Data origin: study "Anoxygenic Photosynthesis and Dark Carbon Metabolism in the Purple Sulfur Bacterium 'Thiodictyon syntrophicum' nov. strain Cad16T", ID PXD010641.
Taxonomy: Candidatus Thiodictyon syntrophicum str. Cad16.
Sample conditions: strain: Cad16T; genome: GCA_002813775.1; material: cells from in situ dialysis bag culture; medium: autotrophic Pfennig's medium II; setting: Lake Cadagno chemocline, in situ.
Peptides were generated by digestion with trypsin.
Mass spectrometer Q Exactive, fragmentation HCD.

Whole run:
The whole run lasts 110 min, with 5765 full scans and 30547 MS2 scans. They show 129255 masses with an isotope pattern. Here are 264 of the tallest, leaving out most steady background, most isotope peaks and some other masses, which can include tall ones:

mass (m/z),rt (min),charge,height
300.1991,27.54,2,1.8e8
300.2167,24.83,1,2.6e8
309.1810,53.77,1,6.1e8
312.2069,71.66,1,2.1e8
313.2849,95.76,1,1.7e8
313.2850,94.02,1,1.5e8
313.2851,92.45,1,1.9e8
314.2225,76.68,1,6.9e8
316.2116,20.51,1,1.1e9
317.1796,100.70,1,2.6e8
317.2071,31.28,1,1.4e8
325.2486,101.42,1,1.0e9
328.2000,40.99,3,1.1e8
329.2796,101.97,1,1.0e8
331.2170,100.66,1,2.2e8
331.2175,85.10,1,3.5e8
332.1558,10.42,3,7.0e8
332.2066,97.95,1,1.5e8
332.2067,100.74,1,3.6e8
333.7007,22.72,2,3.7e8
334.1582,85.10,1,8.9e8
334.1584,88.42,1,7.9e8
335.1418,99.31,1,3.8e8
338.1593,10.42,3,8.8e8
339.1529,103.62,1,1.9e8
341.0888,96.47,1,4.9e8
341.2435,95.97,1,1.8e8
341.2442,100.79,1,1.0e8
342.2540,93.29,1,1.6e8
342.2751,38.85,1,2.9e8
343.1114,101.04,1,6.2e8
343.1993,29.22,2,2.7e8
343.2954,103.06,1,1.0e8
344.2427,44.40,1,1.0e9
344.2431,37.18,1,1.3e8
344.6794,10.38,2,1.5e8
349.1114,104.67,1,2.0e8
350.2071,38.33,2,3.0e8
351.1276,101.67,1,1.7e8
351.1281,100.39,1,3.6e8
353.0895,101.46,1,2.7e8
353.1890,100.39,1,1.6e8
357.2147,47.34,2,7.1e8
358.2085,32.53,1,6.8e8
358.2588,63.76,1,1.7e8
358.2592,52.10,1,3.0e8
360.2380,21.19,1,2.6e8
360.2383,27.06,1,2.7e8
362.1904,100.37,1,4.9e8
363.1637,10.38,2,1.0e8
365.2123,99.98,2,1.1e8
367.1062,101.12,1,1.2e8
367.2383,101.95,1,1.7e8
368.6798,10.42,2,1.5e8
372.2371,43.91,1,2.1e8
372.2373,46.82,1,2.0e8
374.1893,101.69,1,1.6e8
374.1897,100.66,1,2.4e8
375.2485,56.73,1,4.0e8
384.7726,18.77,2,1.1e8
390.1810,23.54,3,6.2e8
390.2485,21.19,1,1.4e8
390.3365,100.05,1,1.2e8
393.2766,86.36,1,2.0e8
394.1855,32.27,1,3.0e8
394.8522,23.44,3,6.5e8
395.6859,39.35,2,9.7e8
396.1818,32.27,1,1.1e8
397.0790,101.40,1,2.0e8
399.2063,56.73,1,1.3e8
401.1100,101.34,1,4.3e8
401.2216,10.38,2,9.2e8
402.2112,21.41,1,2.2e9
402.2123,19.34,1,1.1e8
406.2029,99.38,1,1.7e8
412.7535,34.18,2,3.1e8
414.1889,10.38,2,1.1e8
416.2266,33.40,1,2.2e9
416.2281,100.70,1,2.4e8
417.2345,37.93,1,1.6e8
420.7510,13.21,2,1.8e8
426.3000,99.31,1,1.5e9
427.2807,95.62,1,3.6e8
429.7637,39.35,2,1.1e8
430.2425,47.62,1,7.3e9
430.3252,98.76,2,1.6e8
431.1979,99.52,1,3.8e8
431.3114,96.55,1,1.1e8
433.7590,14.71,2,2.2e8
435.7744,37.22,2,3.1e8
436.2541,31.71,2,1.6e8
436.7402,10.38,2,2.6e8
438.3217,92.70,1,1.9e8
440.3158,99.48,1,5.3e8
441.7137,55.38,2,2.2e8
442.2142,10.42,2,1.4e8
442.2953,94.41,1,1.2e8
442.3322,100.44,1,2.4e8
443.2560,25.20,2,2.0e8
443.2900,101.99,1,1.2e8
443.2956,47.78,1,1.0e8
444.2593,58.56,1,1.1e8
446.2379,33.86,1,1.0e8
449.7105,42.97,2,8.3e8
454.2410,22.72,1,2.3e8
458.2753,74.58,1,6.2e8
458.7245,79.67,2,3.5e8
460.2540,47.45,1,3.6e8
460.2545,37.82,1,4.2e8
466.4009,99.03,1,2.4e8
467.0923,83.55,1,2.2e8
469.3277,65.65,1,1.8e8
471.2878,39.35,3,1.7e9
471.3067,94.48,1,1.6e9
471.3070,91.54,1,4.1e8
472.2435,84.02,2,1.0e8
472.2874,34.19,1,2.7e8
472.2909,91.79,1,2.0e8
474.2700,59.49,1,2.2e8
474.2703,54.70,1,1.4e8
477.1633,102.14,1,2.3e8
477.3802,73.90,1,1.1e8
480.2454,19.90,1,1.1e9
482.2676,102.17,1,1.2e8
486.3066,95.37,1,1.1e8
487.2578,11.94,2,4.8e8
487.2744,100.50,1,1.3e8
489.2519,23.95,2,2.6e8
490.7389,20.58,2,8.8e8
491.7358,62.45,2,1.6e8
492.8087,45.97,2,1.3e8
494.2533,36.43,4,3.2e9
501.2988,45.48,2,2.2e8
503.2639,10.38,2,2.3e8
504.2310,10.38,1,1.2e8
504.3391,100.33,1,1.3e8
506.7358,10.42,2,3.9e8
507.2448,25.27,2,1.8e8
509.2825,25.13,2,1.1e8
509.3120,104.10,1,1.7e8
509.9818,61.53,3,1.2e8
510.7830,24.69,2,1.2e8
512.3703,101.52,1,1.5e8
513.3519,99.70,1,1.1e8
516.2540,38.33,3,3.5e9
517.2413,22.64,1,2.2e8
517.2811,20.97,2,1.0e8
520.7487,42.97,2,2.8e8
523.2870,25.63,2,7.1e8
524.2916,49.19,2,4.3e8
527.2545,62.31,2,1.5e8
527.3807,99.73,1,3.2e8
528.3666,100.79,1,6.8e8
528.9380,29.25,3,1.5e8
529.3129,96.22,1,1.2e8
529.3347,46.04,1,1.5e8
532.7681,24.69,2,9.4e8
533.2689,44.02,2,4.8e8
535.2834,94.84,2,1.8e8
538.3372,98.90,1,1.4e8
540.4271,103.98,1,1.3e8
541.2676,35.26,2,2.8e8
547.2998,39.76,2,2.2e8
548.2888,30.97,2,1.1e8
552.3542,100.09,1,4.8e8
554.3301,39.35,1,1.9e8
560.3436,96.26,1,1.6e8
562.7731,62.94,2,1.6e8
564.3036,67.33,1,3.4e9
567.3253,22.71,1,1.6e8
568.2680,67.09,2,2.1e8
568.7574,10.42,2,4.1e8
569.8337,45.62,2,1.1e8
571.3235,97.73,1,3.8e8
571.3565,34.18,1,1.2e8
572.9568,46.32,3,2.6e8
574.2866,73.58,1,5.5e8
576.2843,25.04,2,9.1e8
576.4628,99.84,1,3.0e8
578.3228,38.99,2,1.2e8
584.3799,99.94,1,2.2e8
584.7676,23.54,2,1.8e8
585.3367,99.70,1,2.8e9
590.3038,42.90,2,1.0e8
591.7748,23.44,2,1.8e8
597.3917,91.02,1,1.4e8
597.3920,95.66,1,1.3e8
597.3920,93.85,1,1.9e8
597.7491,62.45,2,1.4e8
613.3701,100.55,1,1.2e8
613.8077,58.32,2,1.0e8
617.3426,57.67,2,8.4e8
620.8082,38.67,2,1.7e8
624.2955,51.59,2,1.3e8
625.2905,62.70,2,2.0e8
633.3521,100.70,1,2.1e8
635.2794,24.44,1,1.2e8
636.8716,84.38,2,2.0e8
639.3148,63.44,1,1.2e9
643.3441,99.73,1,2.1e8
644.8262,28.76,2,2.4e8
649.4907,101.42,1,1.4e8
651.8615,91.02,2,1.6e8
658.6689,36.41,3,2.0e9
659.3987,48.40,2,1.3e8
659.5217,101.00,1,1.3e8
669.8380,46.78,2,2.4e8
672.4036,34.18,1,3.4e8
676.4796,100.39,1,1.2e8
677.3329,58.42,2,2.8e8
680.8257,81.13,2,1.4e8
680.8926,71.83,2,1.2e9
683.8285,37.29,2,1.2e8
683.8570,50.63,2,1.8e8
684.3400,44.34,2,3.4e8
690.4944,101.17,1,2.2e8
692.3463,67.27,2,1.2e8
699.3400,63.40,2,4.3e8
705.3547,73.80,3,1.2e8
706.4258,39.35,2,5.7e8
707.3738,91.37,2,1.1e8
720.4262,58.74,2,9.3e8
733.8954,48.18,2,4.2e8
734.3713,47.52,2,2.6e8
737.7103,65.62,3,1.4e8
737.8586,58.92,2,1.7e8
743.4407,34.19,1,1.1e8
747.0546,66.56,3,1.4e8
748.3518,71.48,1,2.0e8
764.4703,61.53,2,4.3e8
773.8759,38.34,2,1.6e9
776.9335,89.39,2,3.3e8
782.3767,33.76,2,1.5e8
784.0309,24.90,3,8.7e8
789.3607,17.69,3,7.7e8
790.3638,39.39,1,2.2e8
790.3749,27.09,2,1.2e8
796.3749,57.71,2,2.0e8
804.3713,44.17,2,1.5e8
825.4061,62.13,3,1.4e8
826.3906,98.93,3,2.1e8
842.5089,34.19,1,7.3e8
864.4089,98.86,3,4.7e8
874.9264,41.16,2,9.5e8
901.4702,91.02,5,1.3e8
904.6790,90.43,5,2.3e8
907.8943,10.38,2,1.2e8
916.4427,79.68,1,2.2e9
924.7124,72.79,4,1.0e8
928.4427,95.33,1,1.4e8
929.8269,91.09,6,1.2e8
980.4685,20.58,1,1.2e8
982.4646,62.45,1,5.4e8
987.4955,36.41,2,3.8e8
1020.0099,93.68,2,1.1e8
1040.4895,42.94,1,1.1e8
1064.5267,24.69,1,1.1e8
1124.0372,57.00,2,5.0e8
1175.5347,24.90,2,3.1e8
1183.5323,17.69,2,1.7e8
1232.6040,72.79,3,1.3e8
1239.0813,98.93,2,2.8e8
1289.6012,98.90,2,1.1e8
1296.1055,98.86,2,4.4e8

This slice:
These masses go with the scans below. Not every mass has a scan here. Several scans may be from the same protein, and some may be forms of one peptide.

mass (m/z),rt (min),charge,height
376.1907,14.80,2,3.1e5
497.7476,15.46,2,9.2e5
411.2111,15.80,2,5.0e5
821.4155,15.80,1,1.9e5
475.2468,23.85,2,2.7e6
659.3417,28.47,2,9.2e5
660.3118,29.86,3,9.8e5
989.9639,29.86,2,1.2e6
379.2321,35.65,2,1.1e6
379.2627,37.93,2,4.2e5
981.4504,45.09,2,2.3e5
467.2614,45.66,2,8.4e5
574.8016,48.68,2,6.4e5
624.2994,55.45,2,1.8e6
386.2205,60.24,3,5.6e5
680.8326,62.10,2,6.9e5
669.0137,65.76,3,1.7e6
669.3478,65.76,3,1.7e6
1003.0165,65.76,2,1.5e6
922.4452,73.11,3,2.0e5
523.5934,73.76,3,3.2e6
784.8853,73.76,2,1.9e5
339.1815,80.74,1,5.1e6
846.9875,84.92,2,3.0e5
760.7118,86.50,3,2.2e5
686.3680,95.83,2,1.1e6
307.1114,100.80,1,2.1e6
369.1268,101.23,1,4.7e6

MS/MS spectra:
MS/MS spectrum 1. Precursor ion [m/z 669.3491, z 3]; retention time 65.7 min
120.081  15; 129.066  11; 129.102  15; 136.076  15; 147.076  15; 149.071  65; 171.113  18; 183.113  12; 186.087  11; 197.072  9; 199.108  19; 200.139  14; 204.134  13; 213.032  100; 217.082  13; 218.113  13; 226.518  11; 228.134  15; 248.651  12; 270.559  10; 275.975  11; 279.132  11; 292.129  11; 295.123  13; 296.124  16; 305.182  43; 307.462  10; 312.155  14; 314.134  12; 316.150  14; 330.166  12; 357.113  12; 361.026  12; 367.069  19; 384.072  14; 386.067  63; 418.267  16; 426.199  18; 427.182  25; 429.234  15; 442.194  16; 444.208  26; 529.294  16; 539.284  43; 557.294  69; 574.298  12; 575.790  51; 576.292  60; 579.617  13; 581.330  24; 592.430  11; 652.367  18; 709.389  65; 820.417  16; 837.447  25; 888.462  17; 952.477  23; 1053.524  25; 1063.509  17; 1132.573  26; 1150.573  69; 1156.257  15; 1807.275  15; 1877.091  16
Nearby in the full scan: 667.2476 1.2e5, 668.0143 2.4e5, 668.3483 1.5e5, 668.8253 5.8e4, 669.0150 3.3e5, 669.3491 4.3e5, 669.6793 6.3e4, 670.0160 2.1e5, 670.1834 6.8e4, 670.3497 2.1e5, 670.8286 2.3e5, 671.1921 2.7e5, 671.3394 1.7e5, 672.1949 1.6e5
Putative IDs:
#1 QVTDLIGQPTDQGAYITGK selected as M+1 [99%]
Source protein: Lipoprotein SmpA/OmlA domain-containing protein (THSYN_02920, A0A2K8U360, Candidatus Thiodictyon)
Interpreted peaks: 204.13 = y_2 +GK, 305.18 = y_3 +T, 418.27 = y_4 +I, 581.33 = y_5 +Y, 652.37 = y_6 +A, 709.39 = y_7 +G, 837.45 = y_8 +Q, 952.48 = y_9 +D, 1053.52 = y_10 +T, 1150.57 = y_11 +P, 575.79 = y_11 2+, 228.13 = b_2 +QV, 444.21 = b_4 +TD, 557.29 = b_5 +L, 129.10 = y_1-H2O, 820.42 = y_8-NH3, 1132.57 = y_11-H2O, 312.16 = b_3-NH3, 426.20 = b_4-H2O, 427.18 = b_4-NH3, 539.28 = b_5-H2O, 200.14 = a_2, 129.07 = GA internal, 171.11 = IG internal, 186.09 = GQ internal, 199.11 = PT internal, 217.08 = TD internal, 292.13 = GAY internal, 296.12 = PTD-H2O internal, 314.13 = PTD internal, 316.15 = VTD internal, 330.17 = TDL internal, 429.23 = VTDL internal, 442.19 = QPTD internal, 136.08 = imm. Y, 576.29 = y_11 2+ 13C

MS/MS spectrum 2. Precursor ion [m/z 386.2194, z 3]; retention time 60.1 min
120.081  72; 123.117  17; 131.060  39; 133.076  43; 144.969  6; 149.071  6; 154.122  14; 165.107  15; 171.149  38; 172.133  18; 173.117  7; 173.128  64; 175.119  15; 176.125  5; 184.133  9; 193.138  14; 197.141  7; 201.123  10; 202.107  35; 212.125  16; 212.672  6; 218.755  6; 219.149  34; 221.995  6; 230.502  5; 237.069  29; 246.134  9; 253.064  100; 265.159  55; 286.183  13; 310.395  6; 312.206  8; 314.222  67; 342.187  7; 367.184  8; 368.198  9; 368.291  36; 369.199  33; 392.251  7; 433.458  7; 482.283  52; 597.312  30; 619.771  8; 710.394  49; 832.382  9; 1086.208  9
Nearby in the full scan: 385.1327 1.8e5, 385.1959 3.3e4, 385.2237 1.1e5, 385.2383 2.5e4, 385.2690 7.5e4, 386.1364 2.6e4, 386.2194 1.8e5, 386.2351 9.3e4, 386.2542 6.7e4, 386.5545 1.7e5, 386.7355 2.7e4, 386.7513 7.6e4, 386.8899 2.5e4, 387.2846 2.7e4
Putative IDs:
#1 FVSILDIGHR [85%]
Source protein: Type I-U CRISPR-associated protein Cas7 (THSYN_08060, A0A2K8U5P0, Candidatus Thiodictyon)
Interpreted peaks: 175.12 = y_1 +R, 369.20 = y_3 +GH, 482.28 = y_4 +I, 597.31 = y_5 +D, 710.39 = y_6 +L, 219.15 = a_2, 120.08 = imm. F

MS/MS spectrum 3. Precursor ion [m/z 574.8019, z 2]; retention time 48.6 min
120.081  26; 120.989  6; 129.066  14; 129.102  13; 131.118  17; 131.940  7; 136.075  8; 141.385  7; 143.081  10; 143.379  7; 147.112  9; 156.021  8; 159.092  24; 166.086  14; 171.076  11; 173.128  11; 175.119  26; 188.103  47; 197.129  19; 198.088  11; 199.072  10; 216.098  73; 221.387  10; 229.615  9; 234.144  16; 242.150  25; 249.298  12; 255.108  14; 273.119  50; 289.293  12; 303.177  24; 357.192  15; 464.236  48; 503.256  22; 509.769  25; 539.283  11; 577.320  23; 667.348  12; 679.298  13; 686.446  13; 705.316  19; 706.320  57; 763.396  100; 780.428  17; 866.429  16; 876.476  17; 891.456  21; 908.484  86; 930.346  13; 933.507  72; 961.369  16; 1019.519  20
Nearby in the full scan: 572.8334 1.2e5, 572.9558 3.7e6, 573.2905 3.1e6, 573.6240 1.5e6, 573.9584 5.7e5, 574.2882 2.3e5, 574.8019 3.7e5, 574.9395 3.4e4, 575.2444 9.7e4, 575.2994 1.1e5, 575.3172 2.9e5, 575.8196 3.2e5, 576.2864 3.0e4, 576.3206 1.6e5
Putative IDs:
#1 NTGIWLTESK [99%]
Source protein: Methionine synthase (THSYN_08520, A0A2K8U605, Candidatus Thiodictyon)
Interpreted peaks: 147.11 = y_1 +K, 234.14 = y_2 +S, 464.24 = y_4 +TE, 577.32 = y_5 +L, 763.40 = y_6 +W, 876.48 = y_7 +I, 933.51 = y_8 +G, 216.10 = b_2 +NT, 273.12 = b_3 +G, 129.10 = y_1-H2O, 198.09 = b_2-H2O, 199.07 = b_2-NH3, 255.11 = b_3-H2O, 667.35 = b_6-H2O, 188.10 = a_2, 357.19 = GIW internal, 159.09 = imm. W

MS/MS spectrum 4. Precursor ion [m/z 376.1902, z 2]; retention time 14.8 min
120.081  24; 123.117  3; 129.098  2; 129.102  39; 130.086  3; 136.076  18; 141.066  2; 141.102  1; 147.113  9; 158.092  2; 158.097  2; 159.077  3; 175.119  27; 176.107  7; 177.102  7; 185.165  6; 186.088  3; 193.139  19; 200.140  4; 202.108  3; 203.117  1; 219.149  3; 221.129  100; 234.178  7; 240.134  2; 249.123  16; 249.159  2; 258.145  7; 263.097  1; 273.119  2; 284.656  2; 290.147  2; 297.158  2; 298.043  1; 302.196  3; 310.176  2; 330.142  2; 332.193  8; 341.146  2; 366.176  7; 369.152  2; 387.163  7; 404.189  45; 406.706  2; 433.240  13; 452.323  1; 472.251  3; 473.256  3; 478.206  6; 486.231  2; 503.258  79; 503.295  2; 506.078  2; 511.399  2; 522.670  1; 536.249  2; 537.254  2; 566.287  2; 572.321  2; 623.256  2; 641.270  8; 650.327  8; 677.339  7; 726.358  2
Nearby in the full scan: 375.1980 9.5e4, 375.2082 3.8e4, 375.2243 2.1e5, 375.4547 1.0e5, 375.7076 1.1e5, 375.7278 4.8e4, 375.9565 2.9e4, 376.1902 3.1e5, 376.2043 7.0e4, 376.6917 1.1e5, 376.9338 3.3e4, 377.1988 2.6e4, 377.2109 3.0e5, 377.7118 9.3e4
Putative IDs:
#1 TFVGGDR [99%]
Source protein: MBL fold metallo-hydrolase (THSYN_26145, A0A2K8UER7, Candidatus Thiodictyon)
Interpreted peaks: 175.12 = y_1 +R, 290.15 = y_2 +D, 404.19 = y_4 +GG, 503.26 = y_5 +V, 650.33 = y_6 +F, 249.12 = b_2 +TF, 158.09 = y_1-NH3, 273.12 = y_2-NH3, 330.14 = y_3-NH3, 387.16 = y_4-NH3, 486.23 = y_5-NH3, 221.13 = a_2, 120.08 = imm. F

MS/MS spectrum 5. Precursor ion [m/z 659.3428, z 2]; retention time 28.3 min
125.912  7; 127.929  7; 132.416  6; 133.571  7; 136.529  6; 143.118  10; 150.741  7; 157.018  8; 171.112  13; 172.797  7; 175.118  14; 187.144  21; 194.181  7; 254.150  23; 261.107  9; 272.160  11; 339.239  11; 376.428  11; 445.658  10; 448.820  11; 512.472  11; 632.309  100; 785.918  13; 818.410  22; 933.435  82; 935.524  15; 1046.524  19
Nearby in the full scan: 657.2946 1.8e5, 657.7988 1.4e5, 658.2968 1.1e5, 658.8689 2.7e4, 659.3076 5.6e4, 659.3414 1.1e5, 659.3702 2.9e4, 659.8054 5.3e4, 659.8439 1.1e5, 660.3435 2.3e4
Putative IDs:
#1 VATIDSVGSQANR [99%]
Source protein: Type I-U CRISPR-associated protein Cas7 (THSYN_08060, A0A2K8U5P0, Candidatus Thiodictyon)
Interpreted peaks: 175.12 = y_1 +R, 632.31 = y_6, 818.41 = y_8 +SV, 933.44 = y_9 +D, 1046.52 = y_10 +I, 171.11 = b_2 +VA, 272.16 = b_3 +T, 254.15 = b_3-H2O, 143.12 = a_2

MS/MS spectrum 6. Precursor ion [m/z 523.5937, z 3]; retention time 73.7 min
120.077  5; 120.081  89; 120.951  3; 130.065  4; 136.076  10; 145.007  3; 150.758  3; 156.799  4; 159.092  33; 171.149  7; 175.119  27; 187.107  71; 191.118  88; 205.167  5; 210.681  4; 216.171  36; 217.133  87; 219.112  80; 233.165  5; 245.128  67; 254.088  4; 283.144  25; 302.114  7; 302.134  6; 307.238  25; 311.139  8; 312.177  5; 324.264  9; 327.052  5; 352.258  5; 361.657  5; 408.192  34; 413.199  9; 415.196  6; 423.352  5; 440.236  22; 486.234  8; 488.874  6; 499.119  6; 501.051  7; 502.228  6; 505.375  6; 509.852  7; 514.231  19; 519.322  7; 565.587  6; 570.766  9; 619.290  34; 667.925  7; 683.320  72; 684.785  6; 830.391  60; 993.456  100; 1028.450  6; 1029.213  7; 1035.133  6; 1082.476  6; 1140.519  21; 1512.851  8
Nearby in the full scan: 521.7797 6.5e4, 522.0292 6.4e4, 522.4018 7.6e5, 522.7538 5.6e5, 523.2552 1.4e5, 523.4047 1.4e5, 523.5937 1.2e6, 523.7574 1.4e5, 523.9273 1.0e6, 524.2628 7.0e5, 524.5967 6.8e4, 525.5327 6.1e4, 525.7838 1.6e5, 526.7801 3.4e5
Putative IDs:
#1 AFIPFYFGADQHR [99%]
Source protein: Lipoprotein SmpA/OmlA domain-containing protein (THSYN_02920, A0A2K8U360, Candidatus Thiodictyon)
Interpreted peaks: 175.12 = y_1 +R, 312.18 = y_2 +H, 440.24 = y_3 +Q, 683.32 = y_6 +GAD, 830.39 = y_7 +F, 993.46 = y_8 +Y, 1140.52 = y_9 +F, 570.77 = y_9 2+, 619.29 = y_10 2+ +P, 413.20 = y_10 3+, 219.11 = b_2 +AF, 191.12 = a_2, 217.13 = PF-CO internal, 245.13 = PF internal, 283.14 = FY-CO internal, 311.14 = FY internal, 408.19 = PFY internal, 120.08 = imm. F, 136.08 = imm. Y

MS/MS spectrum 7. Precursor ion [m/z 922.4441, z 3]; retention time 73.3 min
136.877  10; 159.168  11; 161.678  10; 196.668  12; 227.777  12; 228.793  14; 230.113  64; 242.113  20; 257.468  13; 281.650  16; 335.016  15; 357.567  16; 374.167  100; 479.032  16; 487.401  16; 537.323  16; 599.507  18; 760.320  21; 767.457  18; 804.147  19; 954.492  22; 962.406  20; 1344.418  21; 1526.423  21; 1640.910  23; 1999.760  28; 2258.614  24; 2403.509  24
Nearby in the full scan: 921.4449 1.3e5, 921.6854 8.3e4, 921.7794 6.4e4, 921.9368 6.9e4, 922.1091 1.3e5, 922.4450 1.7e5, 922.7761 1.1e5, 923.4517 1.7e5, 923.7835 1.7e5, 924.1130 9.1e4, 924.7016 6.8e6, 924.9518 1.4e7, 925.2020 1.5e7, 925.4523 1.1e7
Putative IDs: not identified

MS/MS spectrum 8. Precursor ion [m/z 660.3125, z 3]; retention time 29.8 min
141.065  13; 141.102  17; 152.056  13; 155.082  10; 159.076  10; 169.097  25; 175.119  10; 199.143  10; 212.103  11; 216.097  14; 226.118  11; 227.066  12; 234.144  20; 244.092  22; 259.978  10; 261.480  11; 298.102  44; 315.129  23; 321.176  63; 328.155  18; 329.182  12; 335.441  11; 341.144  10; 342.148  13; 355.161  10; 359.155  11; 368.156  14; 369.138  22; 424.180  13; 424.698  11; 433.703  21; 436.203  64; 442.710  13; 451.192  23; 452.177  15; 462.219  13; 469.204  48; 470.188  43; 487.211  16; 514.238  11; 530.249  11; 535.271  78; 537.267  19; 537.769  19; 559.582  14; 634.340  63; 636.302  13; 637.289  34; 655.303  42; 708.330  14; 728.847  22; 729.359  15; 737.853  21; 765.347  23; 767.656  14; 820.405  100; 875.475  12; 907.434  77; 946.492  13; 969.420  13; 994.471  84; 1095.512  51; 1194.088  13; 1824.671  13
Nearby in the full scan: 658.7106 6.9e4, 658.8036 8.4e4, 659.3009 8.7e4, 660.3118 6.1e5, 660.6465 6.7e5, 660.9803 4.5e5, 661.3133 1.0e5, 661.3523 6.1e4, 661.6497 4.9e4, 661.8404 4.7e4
Putative IDs:
#1 QDAATPAAGTTSSGEVVDSSK [99%]
Source protein: Lipoprotein SmpA/OmlA domain-containing protein (THSYN_02920, A0A2K8U360, Candidatus Thiodictyon)
Interpreted peaks: 234.14 = y_2 +SK, 321.18 = y_3 +S, 436.20 = y_4 +D, 535.27 = y_5 +V, 634.34 = y_6 +V, 820.41 = y_8 +GE, 907.43 = y_9 +S, 994.47 = y_10 +S, 1095.51 = y_11 +T, 244.09 = b_2 +QD, 315.13 = b_3 +A, 487.21 = b_5 +AT, 655.30 = b_7 +PA, 737.85 = y_16-H2O 2+, 227.07 = b_2-NH3, 298.10 = b_3-NH3, 368.16 = b_4-H2O, 369.14 = b_4-NH3, 469.20 = b_5-H2O, 470.19 = b_5-NH3, 637.29 = b_7-H2O, 708.33 = b_8-H2O, 765.35 = b_9-H2O, 216.10 = a_2, 141.07 = GT-H2O internal, 141.10 = PA-CO internal, 159.08 = GT internal, 169.10 = PA internal, 199.14 = VV internal, 359.16 = DAAT internal

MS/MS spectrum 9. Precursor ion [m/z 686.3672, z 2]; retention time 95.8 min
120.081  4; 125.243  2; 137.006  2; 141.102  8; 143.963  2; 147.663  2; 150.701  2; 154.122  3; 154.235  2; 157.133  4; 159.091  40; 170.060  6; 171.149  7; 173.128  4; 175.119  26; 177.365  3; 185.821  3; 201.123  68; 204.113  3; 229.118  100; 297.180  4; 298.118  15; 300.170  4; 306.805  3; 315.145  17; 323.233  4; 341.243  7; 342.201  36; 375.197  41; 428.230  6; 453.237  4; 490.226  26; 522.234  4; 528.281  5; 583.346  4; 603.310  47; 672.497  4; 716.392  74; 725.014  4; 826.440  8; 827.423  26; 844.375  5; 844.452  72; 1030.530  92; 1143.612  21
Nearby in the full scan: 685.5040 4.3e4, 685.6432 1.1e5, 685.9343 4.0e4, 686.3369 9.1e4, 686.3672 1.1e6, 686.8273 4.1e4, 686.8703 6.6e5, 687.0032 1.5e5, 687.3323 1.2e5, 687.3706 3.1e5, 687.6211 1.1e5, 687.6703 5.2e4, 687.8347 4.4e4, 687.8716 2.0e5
Putative IDs:
#1 DLLWQLLDAER [99%]
Source protein: Methionine synthase (THSYN_08520, A0A2K8U605, Candidatus Thiodictyon)
Interpreted peaks: 175.12 = y_1 +R, 375.20 = y_3 +AE, 490.23 = y_4 +D, 603.31 = y_5 +L, 716.39 = y_6 +L, 844.45 = y_7 +Q, 1030.53 = y_8 +W, 1143.61 = y_9 +L, 229.12 = b_2 +DL, 342.20 = b_3 +L, 528.28 = b_4 +W, 826.44 = y_7-H2O, 827.42 = y_7-NH3, 201.12 = a_2, 300.17 = LW internal, 315.15 = WQ internal, 428.23 = LWQ internal, 159.09 = imm. W

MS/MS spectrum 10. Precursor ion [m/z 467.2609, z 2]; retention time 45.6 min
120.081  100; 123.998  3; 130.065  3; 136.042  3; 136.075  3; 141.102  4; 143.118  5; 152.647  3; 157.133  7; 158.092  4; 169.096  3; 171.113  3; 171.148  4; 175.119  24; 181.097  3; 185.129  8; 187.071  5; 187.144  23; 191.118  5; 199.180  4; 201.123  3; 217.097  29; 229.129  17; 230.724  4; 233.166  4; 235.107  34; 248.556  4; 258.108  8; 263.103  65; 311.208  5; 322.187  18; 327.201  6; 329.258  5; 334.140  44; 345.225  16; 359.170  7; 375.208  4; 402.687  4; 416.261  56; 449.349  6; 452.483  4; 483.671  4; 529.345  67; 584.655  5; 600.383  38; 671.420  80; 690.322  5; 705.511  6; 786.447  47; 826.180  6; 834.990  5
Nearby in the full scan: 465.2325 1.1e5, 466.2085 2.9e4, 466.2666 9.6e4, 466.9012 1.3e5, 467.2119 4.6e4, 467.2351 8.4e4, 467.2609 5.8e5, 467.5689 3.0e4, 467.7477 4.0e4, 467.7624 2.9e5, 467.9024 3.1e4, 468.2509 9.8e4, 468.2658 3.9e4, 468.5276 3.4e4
Putative IDs:
#1 FDAALAVAR [99%]
Source protein: Methionine synthase (THSYN_08520, A0A2K8U605, Candidatus Thiodictyon)
Interpreted peaks: 175.12 = y_1 +R, 345.23 = y_3 +VA, 416.26 = y_4 +A, 529.35 = y_5 +L, 600.38 = y_6 +A, 671.42 = y_7 +A, 786.45 = y_8 +D, 263.10 = b_2 +FD, 334.14 = b_3 +A, 158.09 = y_1-NH3, 229.13 = y_2-NH3, 235.11 = a_2, 143.12 = AV-CO internal, 157.13 = AL-CO internal, 171.11 = AV internal, 185.13 = AL internal, 187.07 = DA internal, 258.11 = DAA internal, 327.20 = AALA internal, 120.08 = imm. F

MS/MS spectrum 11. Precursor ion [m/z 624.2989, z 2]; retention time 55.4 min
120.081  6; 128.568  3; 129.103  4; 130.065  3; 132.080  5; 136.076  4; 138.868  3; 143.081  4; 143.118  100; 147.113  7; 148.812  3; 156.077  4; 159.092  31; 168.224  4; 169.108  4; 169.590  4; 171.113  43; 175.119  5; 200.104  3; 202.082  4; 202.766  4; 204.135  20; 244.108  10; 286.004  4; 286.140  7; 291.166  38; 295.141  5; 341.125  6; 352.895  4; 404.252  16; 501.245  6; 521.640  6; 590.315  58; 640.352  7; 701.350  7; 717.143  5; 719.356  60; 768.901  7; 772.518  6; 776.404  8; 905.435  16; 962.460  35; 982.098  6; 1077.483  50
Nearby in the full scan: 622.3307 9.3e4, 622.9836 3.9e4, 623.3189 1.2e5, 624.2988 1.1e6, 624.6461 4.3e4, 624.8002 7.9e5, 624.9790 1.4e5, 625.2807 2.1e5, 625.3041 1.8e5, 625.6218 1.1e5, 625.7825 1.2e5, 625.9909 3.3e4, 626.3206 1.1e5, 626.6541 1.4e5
Putative IDs:
#1 GIDGWEGEISGK [99%]
Source protein: Lipoprotein SmpA/OmlA domain-containing protein (THSYN_02920, A0A2K8U360, Candidatus Thiodictyon)
Interpreted peaks: 147.11 = y_1 +K, 204.14 = y_2 +G, 291.17 = y_3 +S, 404.25 = y_4 +I, 590.32 = y_6 +GE, 719.36 = y_7 +E, 905.44 = y_8 +W, 962.46 = y_9 +G, 1077.48 = y_10 +D, 171.11 = b_2 +GI, 286.14 = b_3 +D, 129.10 = y_1-H2O, 701.35 = y_7-H2O, 143.12 = a_2, 244.11 = GW internal, 159.09 = imm. W

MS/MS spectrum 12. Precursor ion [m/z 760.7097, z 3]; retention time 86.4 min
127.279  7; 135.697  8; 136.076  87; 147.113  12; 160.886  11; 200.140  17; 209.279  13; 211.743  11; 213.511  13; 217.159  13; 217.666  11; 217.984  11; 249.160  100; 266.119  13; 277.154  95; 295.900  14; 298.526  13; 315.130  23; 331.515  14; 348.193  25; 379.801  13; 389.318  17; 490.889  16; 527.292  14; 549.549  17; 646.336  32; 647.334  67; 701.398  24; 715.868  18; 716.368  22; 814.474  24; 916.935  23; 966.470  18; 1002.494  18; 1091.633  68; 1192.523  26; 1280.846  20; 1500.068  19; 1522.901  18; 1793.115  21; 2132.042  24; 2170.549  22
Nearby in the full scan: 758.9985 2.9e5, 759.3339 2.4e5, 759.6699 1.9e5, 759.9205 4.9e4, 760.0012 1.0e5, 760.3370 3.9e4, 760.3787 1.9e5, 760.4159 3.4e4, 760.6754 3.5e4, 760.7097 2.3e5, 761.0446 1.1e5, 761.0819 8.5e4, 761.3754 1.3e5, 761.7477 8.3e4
Putative IDs:
#1 LYAVYGGLHIAPFDDWNAEK selected as M+1 [85%]
Source protein: MBL fold metallo-hydrolase (THSYN_26145, A0A2K8UER7, Candidatus Thiodictyon)
Interpreted peaks: 147.11 = y_1 +K, 1192.52 = y_10, 916.94 = y_16 2+, 966.47 = y_17 2+ +V, 277.15 = b_2 +LY, 348.19 = b_3 +A, 1002.49 = b_18 2+, 249.16 = a_2, 315.13 = NAE internal, 136.08 = imm. Y

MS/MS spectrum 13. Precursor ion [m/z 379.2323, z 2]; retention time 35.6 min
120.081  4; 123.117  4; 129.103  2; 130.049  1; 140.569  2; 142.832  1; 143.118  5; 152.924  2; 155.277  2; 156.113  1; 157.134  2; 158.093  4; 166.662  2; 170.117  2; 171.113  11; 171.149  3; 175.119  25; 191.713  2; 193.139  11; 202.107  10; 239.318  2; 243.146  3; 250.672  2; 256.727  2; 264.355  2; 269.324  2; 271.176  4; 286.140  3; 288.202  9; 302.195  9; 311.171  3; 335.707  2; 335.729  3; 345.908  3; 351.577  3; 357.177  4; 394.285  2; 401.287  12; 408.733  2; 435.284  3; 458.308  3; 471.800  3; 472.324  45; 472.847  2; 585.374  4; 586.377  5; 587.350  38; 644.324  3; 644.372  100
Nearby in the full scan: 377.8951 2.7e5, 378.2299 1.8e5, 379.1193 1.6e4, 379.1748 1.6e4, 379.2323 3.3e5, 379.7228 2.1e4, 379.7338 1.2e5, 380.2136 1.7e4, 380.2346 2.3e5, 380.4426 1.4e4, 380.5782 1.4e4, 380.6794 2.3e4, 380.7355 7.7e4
Putative IDs:
#1 LGDALIR [90%]
#2 LGDALLR [10%]
Leucine and isoleucine cannot be told apart here.
Source protein: Type I-U CRISPR-associated protein Cas7 (THSYN_08060, A0A2K8U5P0, Candidatus Thiodictyon)
Interpreted peaks for the first candidate: 175.12 = y_1 +R, 288.20 = y_2 +I, 401.29 = y_3 +L, 472.32 = y_4 +A, 587.35 = y_5 +D, 644.37 = y_6 +G, 171.11 = b_2 +LG, 286.14 = b_3 +D, 357.18 = b_4 +A, 158.09 = y_1-NH3, 271.18 = y_2-NH3, 143.12 = a_2

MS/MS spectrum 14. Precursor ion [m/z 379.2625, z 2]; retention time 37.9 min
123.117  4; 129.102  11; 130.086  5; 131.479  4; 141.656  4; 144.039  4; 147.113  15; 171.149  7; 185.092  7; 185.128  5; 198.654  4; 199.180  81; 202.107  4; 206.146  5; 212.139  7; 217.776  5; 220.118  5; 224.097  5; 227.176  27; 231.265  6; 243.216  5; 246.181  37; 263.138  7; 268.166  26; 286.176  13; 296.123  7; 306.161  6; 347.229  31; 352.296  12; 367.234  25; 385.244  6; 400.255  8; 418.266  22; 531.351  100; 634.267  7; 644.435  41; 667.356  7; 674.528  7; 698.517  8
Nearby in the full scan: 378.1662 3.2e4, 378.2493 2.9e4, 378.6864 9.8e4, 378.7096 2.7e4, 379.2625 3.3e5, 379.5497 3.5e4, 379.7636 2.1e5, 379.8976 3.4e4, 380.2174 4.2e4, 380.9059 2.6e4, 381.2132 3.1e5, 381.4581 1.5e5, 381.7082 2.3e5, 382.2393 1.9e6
Putative IDs:
#1 ILLATVK [99%]
Source protein: Methionine synthase (THSYN_08520, A0A2K8U605, Candidatus Thiodictyon)
Interpreted peaks: 147.11 = y_1 +K, 246.18 = y_2 +V, 347.23 = y_3 +T, 418.27 = y_4 +A, 531.35 = y_5 +L, 644.44 = y_6 +L, 227.18 = b_2 +IL, 129.10 = y_1-H2O, 130.09 = y_1-NH3, 400.26 = y_4-H2O, 199.18 = a_2, 185.13 = LA internal, 268.17 = LAT-H2O internal, 286.18 = LAT internal, 385.24 = LATV internal

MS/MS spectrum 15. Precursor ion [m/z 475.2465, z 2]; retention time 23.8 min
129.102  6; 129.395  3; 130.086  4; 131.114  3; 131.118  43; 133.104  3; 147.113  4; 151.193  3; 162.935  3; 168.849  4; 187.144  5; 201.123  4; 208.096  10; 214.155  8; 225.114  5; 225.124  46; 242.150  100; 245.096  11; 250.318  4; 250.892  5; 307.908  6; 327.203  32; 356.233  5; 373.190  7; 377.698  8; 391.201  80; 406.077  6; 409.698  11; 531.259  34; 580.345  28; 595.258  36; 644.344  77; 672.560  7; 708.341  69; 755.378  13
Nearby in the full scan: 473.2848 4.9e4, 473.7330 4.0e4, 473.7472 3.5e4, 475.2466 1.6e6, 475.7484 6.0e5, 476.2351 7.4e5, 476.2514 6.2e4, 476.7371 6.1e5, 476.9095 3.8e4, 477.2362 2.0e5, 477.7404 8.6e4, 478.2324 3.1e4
Putative IDs:
#1 LQIGM[+15.9949]PM[+15.9949]K [99%]
Source protein: Lipoprotein SmpA/OmlA domain-containing protein (THSYN_02920, A0A2K8U360, Candidatus Thiodictyon)
Interpreted peaks: 147.11 = y_1 +K, 391.20 = y_3 +PM[+15.9949], 595.26 = y_5 +GM[+15.9949], 708.34 = y_6 +I, 242.15 = b_2 +LQ, 129.10 = y_1-H2O, 130.09 = y_1-NH3, 327.20 = y_3-CH4SO, 373.19 = y_3-H2O, 531.26 = y_5-CH4SO, 644.34 = y_6-CH4SO, 225.12 = b_2-NH3, 214.16 = a_2, 245.10 = M[+15.9949]P internal

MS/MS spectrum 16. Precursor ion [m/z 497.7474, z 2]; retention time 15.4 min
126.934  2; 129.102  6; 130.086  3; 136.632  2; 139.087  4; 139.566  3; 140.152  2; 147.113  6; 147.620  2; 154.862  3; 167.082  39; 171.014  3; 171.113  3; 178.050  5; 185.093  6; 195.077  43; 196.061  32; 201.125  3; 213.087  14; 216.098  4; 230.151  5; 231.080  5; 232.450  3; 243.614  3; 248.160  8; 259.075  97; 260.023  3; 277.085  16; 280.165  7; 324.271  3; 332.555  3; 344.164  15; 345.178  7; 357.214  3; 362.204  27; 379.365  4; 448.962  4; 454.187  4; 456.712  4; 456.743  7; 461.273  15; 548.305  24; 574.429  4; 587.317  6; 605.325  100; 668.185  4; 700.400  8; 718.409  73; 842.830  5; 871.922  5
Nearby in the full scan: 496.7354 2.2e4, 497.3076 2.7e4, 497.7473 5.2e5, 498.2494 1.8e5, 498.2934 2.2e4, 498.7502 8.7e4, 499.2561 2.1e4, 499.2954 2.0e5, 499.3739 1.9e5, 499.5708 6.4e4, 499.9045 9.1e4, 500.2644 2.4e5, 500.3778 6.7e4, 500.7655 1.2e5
Putative IDs:
#1 EM[+15.9949]IGSVNTK [99%]
Source protein: Protein CreA (THSYN_03785, A0A2K8U3P8, Candidatus Thiodictyon)
Interpreted peaks: 147.11 = y_1 +K, 248.16 = y_2 +T, 362.20 = y_3 +N, 461.27 = y_4 +V, 548.31 = y_5 +S, 605.33 = y_6 +G, 718.41 = y_7 +I, 277.09 = b_2 +EM[+15.9949], 129.10 = y_1-H2O, 130.09 = y_1-NH3, 230.15 = y_2-H2O, 345.18 = y_3-NH3, 587.32 = y_6-H2O, 700.40 = y_7-H2O, 213.09 = b_2-CH4SO, 259.08 = b_2-H2O, 171.11 = IG internal, 216.10 = NT internal, 357.21 = IGSV internal

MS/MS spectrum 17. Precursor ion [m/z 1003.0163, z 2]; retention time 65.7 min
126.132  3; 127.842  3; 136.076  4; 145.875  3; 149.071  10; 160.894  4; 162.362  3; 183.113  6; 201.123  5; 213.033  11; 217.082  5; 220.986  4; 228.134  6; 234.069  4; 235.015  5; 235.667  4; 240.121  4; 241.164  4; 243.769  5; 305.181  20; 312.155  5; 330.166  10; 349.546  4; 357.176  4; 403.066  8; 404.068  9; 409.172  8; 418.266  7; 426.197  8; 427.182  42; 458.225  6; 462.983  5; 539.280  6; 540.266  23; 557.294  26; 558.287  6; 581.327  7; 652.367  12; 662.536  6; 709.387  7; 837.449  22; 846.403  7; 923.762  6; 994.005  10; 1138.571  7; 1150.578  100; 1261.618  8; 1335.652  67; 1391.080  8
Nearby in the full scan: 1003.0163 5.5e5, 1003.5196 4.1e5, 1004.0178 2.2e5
Putative IDs:
#1 QVTDLIGQPTDQGAYITGK [99%]
Source protein: Lipoprotein SmpA/OmlA domain-containing protein (THSYN_02920, A0A2K8U360, Candidatus Thiodictyon)
Interpreted peaks: 305.18 = y_3 +TGK, 418.27 = y_4 +I, 581.33 = y_5 +Y, 652.37 = y_6 +A, 709.39 = y_7 +G, 837.45 = y_8 +Q, 1150.58 = y_11 +PTD, 1335.65 = y_13 +GQ, 228.13 = b_2 +QV, 557.29 = b_5 +TDL, 312.16 = b_3-NH3, 426.20 = b_4-H2O, 427.18 = b_4-NH3, 539.28 = b_5-H2O, 540.27 = b_5-NH3, 994.01 = prec-H2O 2+, 183.11 = VT-H2O internal, 201.12 = VT internal, 217.08 = TD internal, 330.17 = TDL internal, 136.08 = imm. Y

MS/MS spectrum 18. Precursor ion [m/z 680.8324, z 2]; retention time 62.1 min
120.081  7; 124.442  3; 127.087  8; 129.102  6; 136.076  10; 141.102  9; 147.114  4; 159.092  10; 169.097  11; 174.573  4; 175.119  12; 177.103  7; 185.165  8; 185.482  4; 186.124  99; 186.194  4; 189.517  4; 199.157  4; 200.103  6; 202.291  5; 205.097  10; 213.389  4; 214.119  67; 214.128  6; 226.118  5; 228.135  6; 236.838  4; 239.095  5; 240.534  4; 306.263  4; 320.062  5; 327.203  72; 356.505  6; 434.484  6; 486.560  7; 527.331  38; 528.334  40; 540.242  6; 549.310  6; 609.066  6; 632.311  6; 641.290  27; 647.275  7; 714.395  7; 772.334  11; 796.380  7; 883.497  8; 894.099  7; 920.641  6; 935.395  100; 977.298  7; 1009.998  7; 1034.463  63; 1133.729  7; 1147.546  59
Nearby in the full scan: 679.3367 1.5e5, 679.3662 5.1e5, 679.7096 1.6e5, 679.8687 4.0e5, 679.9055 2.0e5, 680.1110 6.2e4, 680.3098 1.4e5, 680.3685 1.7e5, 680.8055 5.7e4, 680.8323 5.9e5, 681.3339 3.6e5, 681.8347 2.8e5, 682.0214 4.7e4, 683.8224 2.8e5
Putative IDs:
#1 NVLVYMTYSDR [99%]
Source protein: Protein CreA (THSYN_03785, A0A2K8U3P8, Candidatus Thiodictyon)
Interpreted peaks: 175.12 = y_1 +R, 540.24 = y_4 +YSD, 641.29 = y_5 +T, 772.33 = y_6 +M, 935.40 = y_7 +Y, 1034.46 = y_8 +V, 1147.55 = y_9 +L, 214.12 = b_2 +NV, 327.20 = b_3 +L, 186.12 = a_2, 136.08 = imm. Y

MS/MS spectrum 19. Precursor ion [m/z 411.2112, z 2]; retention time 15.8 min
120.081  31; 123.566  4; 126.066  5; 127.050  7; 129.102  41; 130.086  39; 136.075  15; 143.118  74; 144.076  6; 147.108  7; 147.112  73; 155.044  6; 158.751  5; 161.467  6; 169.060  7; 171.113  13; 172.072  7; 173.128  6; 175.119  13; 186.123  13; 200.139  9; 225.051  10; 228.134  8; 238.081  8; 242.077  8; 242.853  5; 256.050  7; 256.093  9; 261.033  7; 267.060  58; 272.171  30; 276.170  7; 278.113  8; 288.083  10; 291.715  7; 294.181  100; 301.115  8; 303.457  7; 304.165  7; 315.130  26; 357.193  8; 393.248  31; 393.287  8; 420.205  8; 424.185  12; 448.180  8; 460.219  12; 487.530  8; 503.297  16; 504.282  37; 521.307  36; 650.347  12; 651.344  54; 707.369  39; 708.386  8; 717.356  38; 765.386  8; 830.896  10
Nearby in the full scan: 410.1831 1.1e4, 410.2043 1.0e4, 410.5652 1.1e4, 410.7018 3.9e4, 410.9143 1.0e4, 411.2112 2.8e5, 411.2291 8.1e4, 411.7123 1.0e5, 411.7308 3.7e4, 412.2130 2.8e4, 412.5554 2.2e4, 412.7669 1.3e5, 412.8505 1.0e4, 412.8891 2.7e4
Putative IDs:
#1 NGEQVFK [99%]
Source protein: Protein CreA (THSYN_03785, A0A2K8U3P8, Candidatus Thiodictyon)
Interpreted peaks: 147.11 = y_1 +K, 294.18 = y_2 +F, 393.25 = y_3 +V, 521.31 = y_4 +Q, 650.35 = y_5 +E, 707.37 = y_6 +G, 172.07 = b_2 +NG, 301.12 = b_3 +E, 129.10 = y_1-H2O, 130.09 = y_1-NH3, 276.17 = y_2-H2O, 503.30 = y_4-H2O, 504.28 = y_4-NH3, 155.04 = b_2-NH3, 144.08 = a_2, 315.13 = GEQ internal, 120.08 = imm. F

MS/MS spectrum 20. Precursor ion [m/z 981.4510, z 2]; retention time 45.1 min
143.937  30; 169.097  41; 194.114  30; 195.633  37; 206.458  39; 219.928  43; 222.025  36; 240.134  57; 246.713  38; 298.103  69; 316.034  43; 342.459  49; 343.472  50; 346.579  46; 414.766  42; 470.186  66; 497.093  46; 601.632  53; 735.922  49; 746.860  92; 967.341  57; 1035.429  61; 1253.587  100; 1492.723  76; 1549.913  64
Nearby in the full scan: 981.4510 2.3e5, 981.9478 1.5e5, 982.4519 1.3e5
Putative IDs:
#1 [-17.0265]-QDAATPAAGTTSSGEVVDSSK [60%]
Source protein: Lipoprotein SmpA/OmlA domain-containing protein (THSYN_02920, A0A2K8U360, Candidatus Thiodictyon), if the peptide is right
Interpreted peaks: 1253.59 = y_13, 1492.72 = y_16 +PAA, 746.86 = y_16 2+, 298.10 = b_3 +[-17.0265]-QDA, 470.19 = b_5 +AT, 240.13 = PAA internal

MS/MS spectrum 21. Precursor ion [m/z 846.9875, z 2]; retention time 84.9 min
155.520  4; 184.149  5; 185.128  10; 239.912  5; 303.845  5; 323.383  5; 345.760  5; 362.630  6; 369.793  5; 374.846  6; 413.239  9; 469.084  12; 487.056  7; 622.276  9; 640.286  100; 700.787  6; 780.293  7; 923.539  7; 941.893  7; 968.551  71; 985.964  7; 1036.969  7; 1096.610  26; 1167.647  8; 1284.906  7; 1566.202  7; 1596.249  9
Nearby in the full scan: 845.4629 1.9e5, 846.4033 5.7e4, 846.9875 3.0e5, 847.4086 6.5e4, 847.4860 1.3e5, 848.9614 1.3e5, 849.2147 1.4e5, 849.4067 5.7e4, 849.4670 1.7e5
Putative IDs:
#1 LALDLAQPALAAEAVAR [90%]
Source protein: Uncharacterized protein (THSYN_16815, A0A2K8UA30, Candidatus Thiodictyon)
Interpreted peaks: 968.55 = y_10, 1096.61 = y_11 +Q, 1167.65 = y_12 +A, 185.13 = b_2 +LA, 413.24 = b_4 +LD

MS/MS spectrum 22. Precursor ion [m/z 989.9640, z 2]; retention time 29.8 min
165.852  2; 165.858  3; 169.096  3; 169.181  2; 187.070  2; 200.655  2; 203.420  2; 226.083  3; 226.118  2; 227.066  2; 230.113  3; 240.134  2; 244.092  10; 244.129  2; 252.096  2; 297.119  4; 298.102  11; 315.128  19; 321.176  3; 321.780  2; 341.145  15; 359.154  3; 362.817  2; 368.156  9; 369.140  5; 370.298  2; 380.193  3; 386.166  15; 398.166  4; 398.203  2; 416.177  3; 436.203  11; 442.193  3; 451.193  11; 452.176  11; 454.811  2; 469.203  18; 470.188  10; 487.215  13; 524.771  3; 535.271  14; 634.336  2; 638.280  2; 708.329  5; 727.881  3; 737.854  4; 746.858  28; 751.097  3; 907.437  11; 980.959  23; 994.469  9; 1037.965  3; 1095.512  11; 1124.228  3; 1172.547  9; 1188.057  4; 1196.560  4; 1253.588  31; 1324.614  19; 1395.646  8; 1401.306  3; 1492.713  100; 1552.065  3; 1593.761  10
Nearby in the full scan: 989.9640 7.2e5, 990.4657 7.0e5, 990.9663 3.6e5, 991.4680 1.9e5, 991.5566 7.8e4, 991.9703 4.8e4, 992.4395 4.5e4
Same neutral mass as scan 8, at another charge and at about the same time. Recurring here: scan 8's b_5, y_3, y_4, y_5, y_6, y_9, y_10 and y_11.
Putative IDs:
#1 QDAATPAAGTTSSGEVVDSSK [99%]
Source protein: Lipoprotein SmpA/OmlA domain-containing protein (THSYN_02920, A0A2K8U360, Candidatus Thiodictyon)
Interpreted peaks: 321.18 = y_3 +SSK, 436.20 = y_4 +D, 535.27 = y_5 +V, 634.34 = y_6 +V, 907.44 = y_9 +SGE, 994.47 = y_10 +S, 1095.51 = y_11 +T, 1196.56 = y_12 +T, 1253.59 = y_13 +G, 1324.61 = y_14 +A, 1395.65 = y_15 +A, 1492.71 = y_16 +P, 746.86 = y_16 2+, 1593.76 = y_17 +T, 244.09 = b_2 +QD, 315.13 = b_3 +A, 386.17 = b_4 +A, 487.22 = b_5 +T, 737.85 = y_16-H2O 2+, 226.08 = b_2-H2O, 227.07 = b_2-NH3, 297.12 = b_3-H2O, 298.10 = b_3-NH3, 368.16 = b_4-H2O, 369.14 = b_4-NH3, 469.20 = b_5-H2O, 470.19 = b_5-NH3, 638.28 = b_7-NH3, 708.33 = b_8-H2O, 980.96 = prec-H2O 2+, 169.10 = PA internal, 187.07 = DA internal, 226.12 = AAT-H2O internal, 230.11 = AGT internal, 240.13 = PAA internal, 244.13 = AAT internal, 359.15 = DAAT internal, 398.20 = PAAGT internal

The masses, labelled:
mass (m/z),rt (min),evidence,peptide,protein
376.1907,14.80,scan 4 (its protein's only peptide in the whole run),TFVGGDR,MBL fold metallo-hydrolase (A0A2K8UER7) (rests on one peptide)
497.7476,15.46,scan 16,EM[+15.9949]IGSVNTK,Protein CreA (A0A2K8U3P8)
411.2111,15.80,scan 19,NGEQVFK,Protein CreA (A0A2K8U3P8)
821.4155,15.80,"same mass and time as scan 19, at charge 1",NGEQVFK,Protein CreA (A0A2K8U3P8)
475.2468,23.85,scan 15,LQIGM[+15.9949]PM[+15.9949]K,Lipoprotein SmpA/OmlA domain-containing protein (A0A2K8U360)
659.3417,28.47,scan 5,VATIDSVGSQANR,Type I-U CRISPR-associated protein Cas7 (A0A2K8U5P0)
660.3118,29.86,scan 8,QDAATPAAGTTSSGEVVDSSK,Lipoprotein SmpA/OmlA domain-containing protein (A0A2K8U360)
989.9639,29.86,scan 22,QDAATPAAGTTSSGEVVDSSK,Lipoprotein SmpA/OmlA domain-containing protein (A0A2K8U360)
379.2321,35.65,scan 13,LGDALIR,Type I-U CRISPR-associated protein Cas7 (A0A2K8U5P0)
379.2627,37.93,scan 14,ILLATVK,Methionine synthase (A0A2K8U605)
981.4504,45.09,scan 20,[-17.0265]-QDAATPAAGTTSSGEVVDSSK (uncertain),"Lipoprotein SmpA/OmlA domain-containing protein (A0A2K8U360), if the peptide is right"
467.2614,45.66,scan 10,FDAALAVAR,Methionine synthase (A0A2K8U605)
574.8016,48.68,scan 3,NTGIWLTESK,Methionine synthase (A0A2K8U605)
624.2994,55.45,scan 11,GIDGWEGEISGK,Lipoprotein SmpA/OmlA domain-containing protein (A0A2K8U360)
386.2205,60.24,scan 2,FVSILDIGHR,Type I-U CRISPR-associated protein Cas7 (A0A2K8U5P0)
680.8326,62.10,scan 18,NVLVYMTYSDR,Protein CreA (A0A2K8U3P8)
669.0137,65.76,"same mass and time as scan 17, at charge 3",QVTDLIGQPTDQGAYITGK,Lipoprotein SmpA/OmlA domain-containing protein (A0A2K8U360)
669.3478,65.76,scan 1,QVTDLIGQPTDQGAYITGK selected as M+1,Lipoprotein SmpA/OmlA domain-containing protein (A0A2K8U360)
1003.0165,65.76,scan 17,QVTDLIGQPTDQGAYITGK,Lipoprotein SmpA/OmlA domain-containing protein (A0A2K8U360)
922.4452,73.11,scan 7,not assigned,-
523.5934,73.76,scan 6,AFIPFYFGADQHR,Lipoprotein SmpA/OmlA domain-containing protein (A0A2K8U360)
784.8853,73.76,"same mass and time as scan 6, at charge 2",AFIPFYFGADQHR,Lipoprotein SmpA/OmlA domain-containing protein (A0A2K8U360)
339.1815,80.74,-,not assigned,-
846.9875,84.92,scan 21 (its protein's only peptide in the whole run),LALDLAQPALAAEAVAR,Uncharacterized protein (A0A2K8UA30) (rests on one peptide)
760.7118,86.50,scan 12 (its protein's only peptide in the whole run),LYAVYGGLHIAPFDDWNAEK selected as M+1,MBL fold metallo-hydrolase (A0A2K8UER7) (rests on one peptide)
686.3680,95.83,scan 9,DLLWQLLDAER,Methionine synthase (A0A2K8U605)
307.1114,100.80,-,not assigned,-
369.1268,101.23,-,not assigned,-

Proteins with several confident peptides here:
- Scans 1, 6, 8, 11, 15, 17 and 22: 5 peptides of Lipoprotein SmpA/OmlA domain-containing protein (THSYN_02920, A0A2K8U360, Candidatus Thiodictyon). These scans cover residues 30-50, 61-72 and 82-121 of its 160 residues. Scan 20 may belong here too.
- Scans 2, 5 and 13: 3 peptides of Type I-U CRISPR-associated protein Cas7 (THSYN_08060, A0A2K8U5P0, Candidatus Thiodictyon). These scans cover residues 62-74 and 107-123 of its 379 residues.
- Scans 3, 9, 10 and 14: 4 peptides of Methionine synthase (THSYN_08520, A0A2K8U605, Candidatus Thiodictyon). These scans cover residues 35-43, 403-409 and 805-825 of its 883 residues.
- Scans 4 and 12: 2 peptides of MBL fold metallo-hydrolase (THSYN_26145, A0A2K8UER7, Candidatus Thiodictyon). These scans cover residues 235-261 of its 320 residues.
- Scans 16, 18 and 19: 3 peptides of Protein CreA (THSYN_03785, A0A2K8U3P8, Candidatus Thiodictyon). These scans cover residues 20-28, 98-104 and 125-135 of its 178 residues.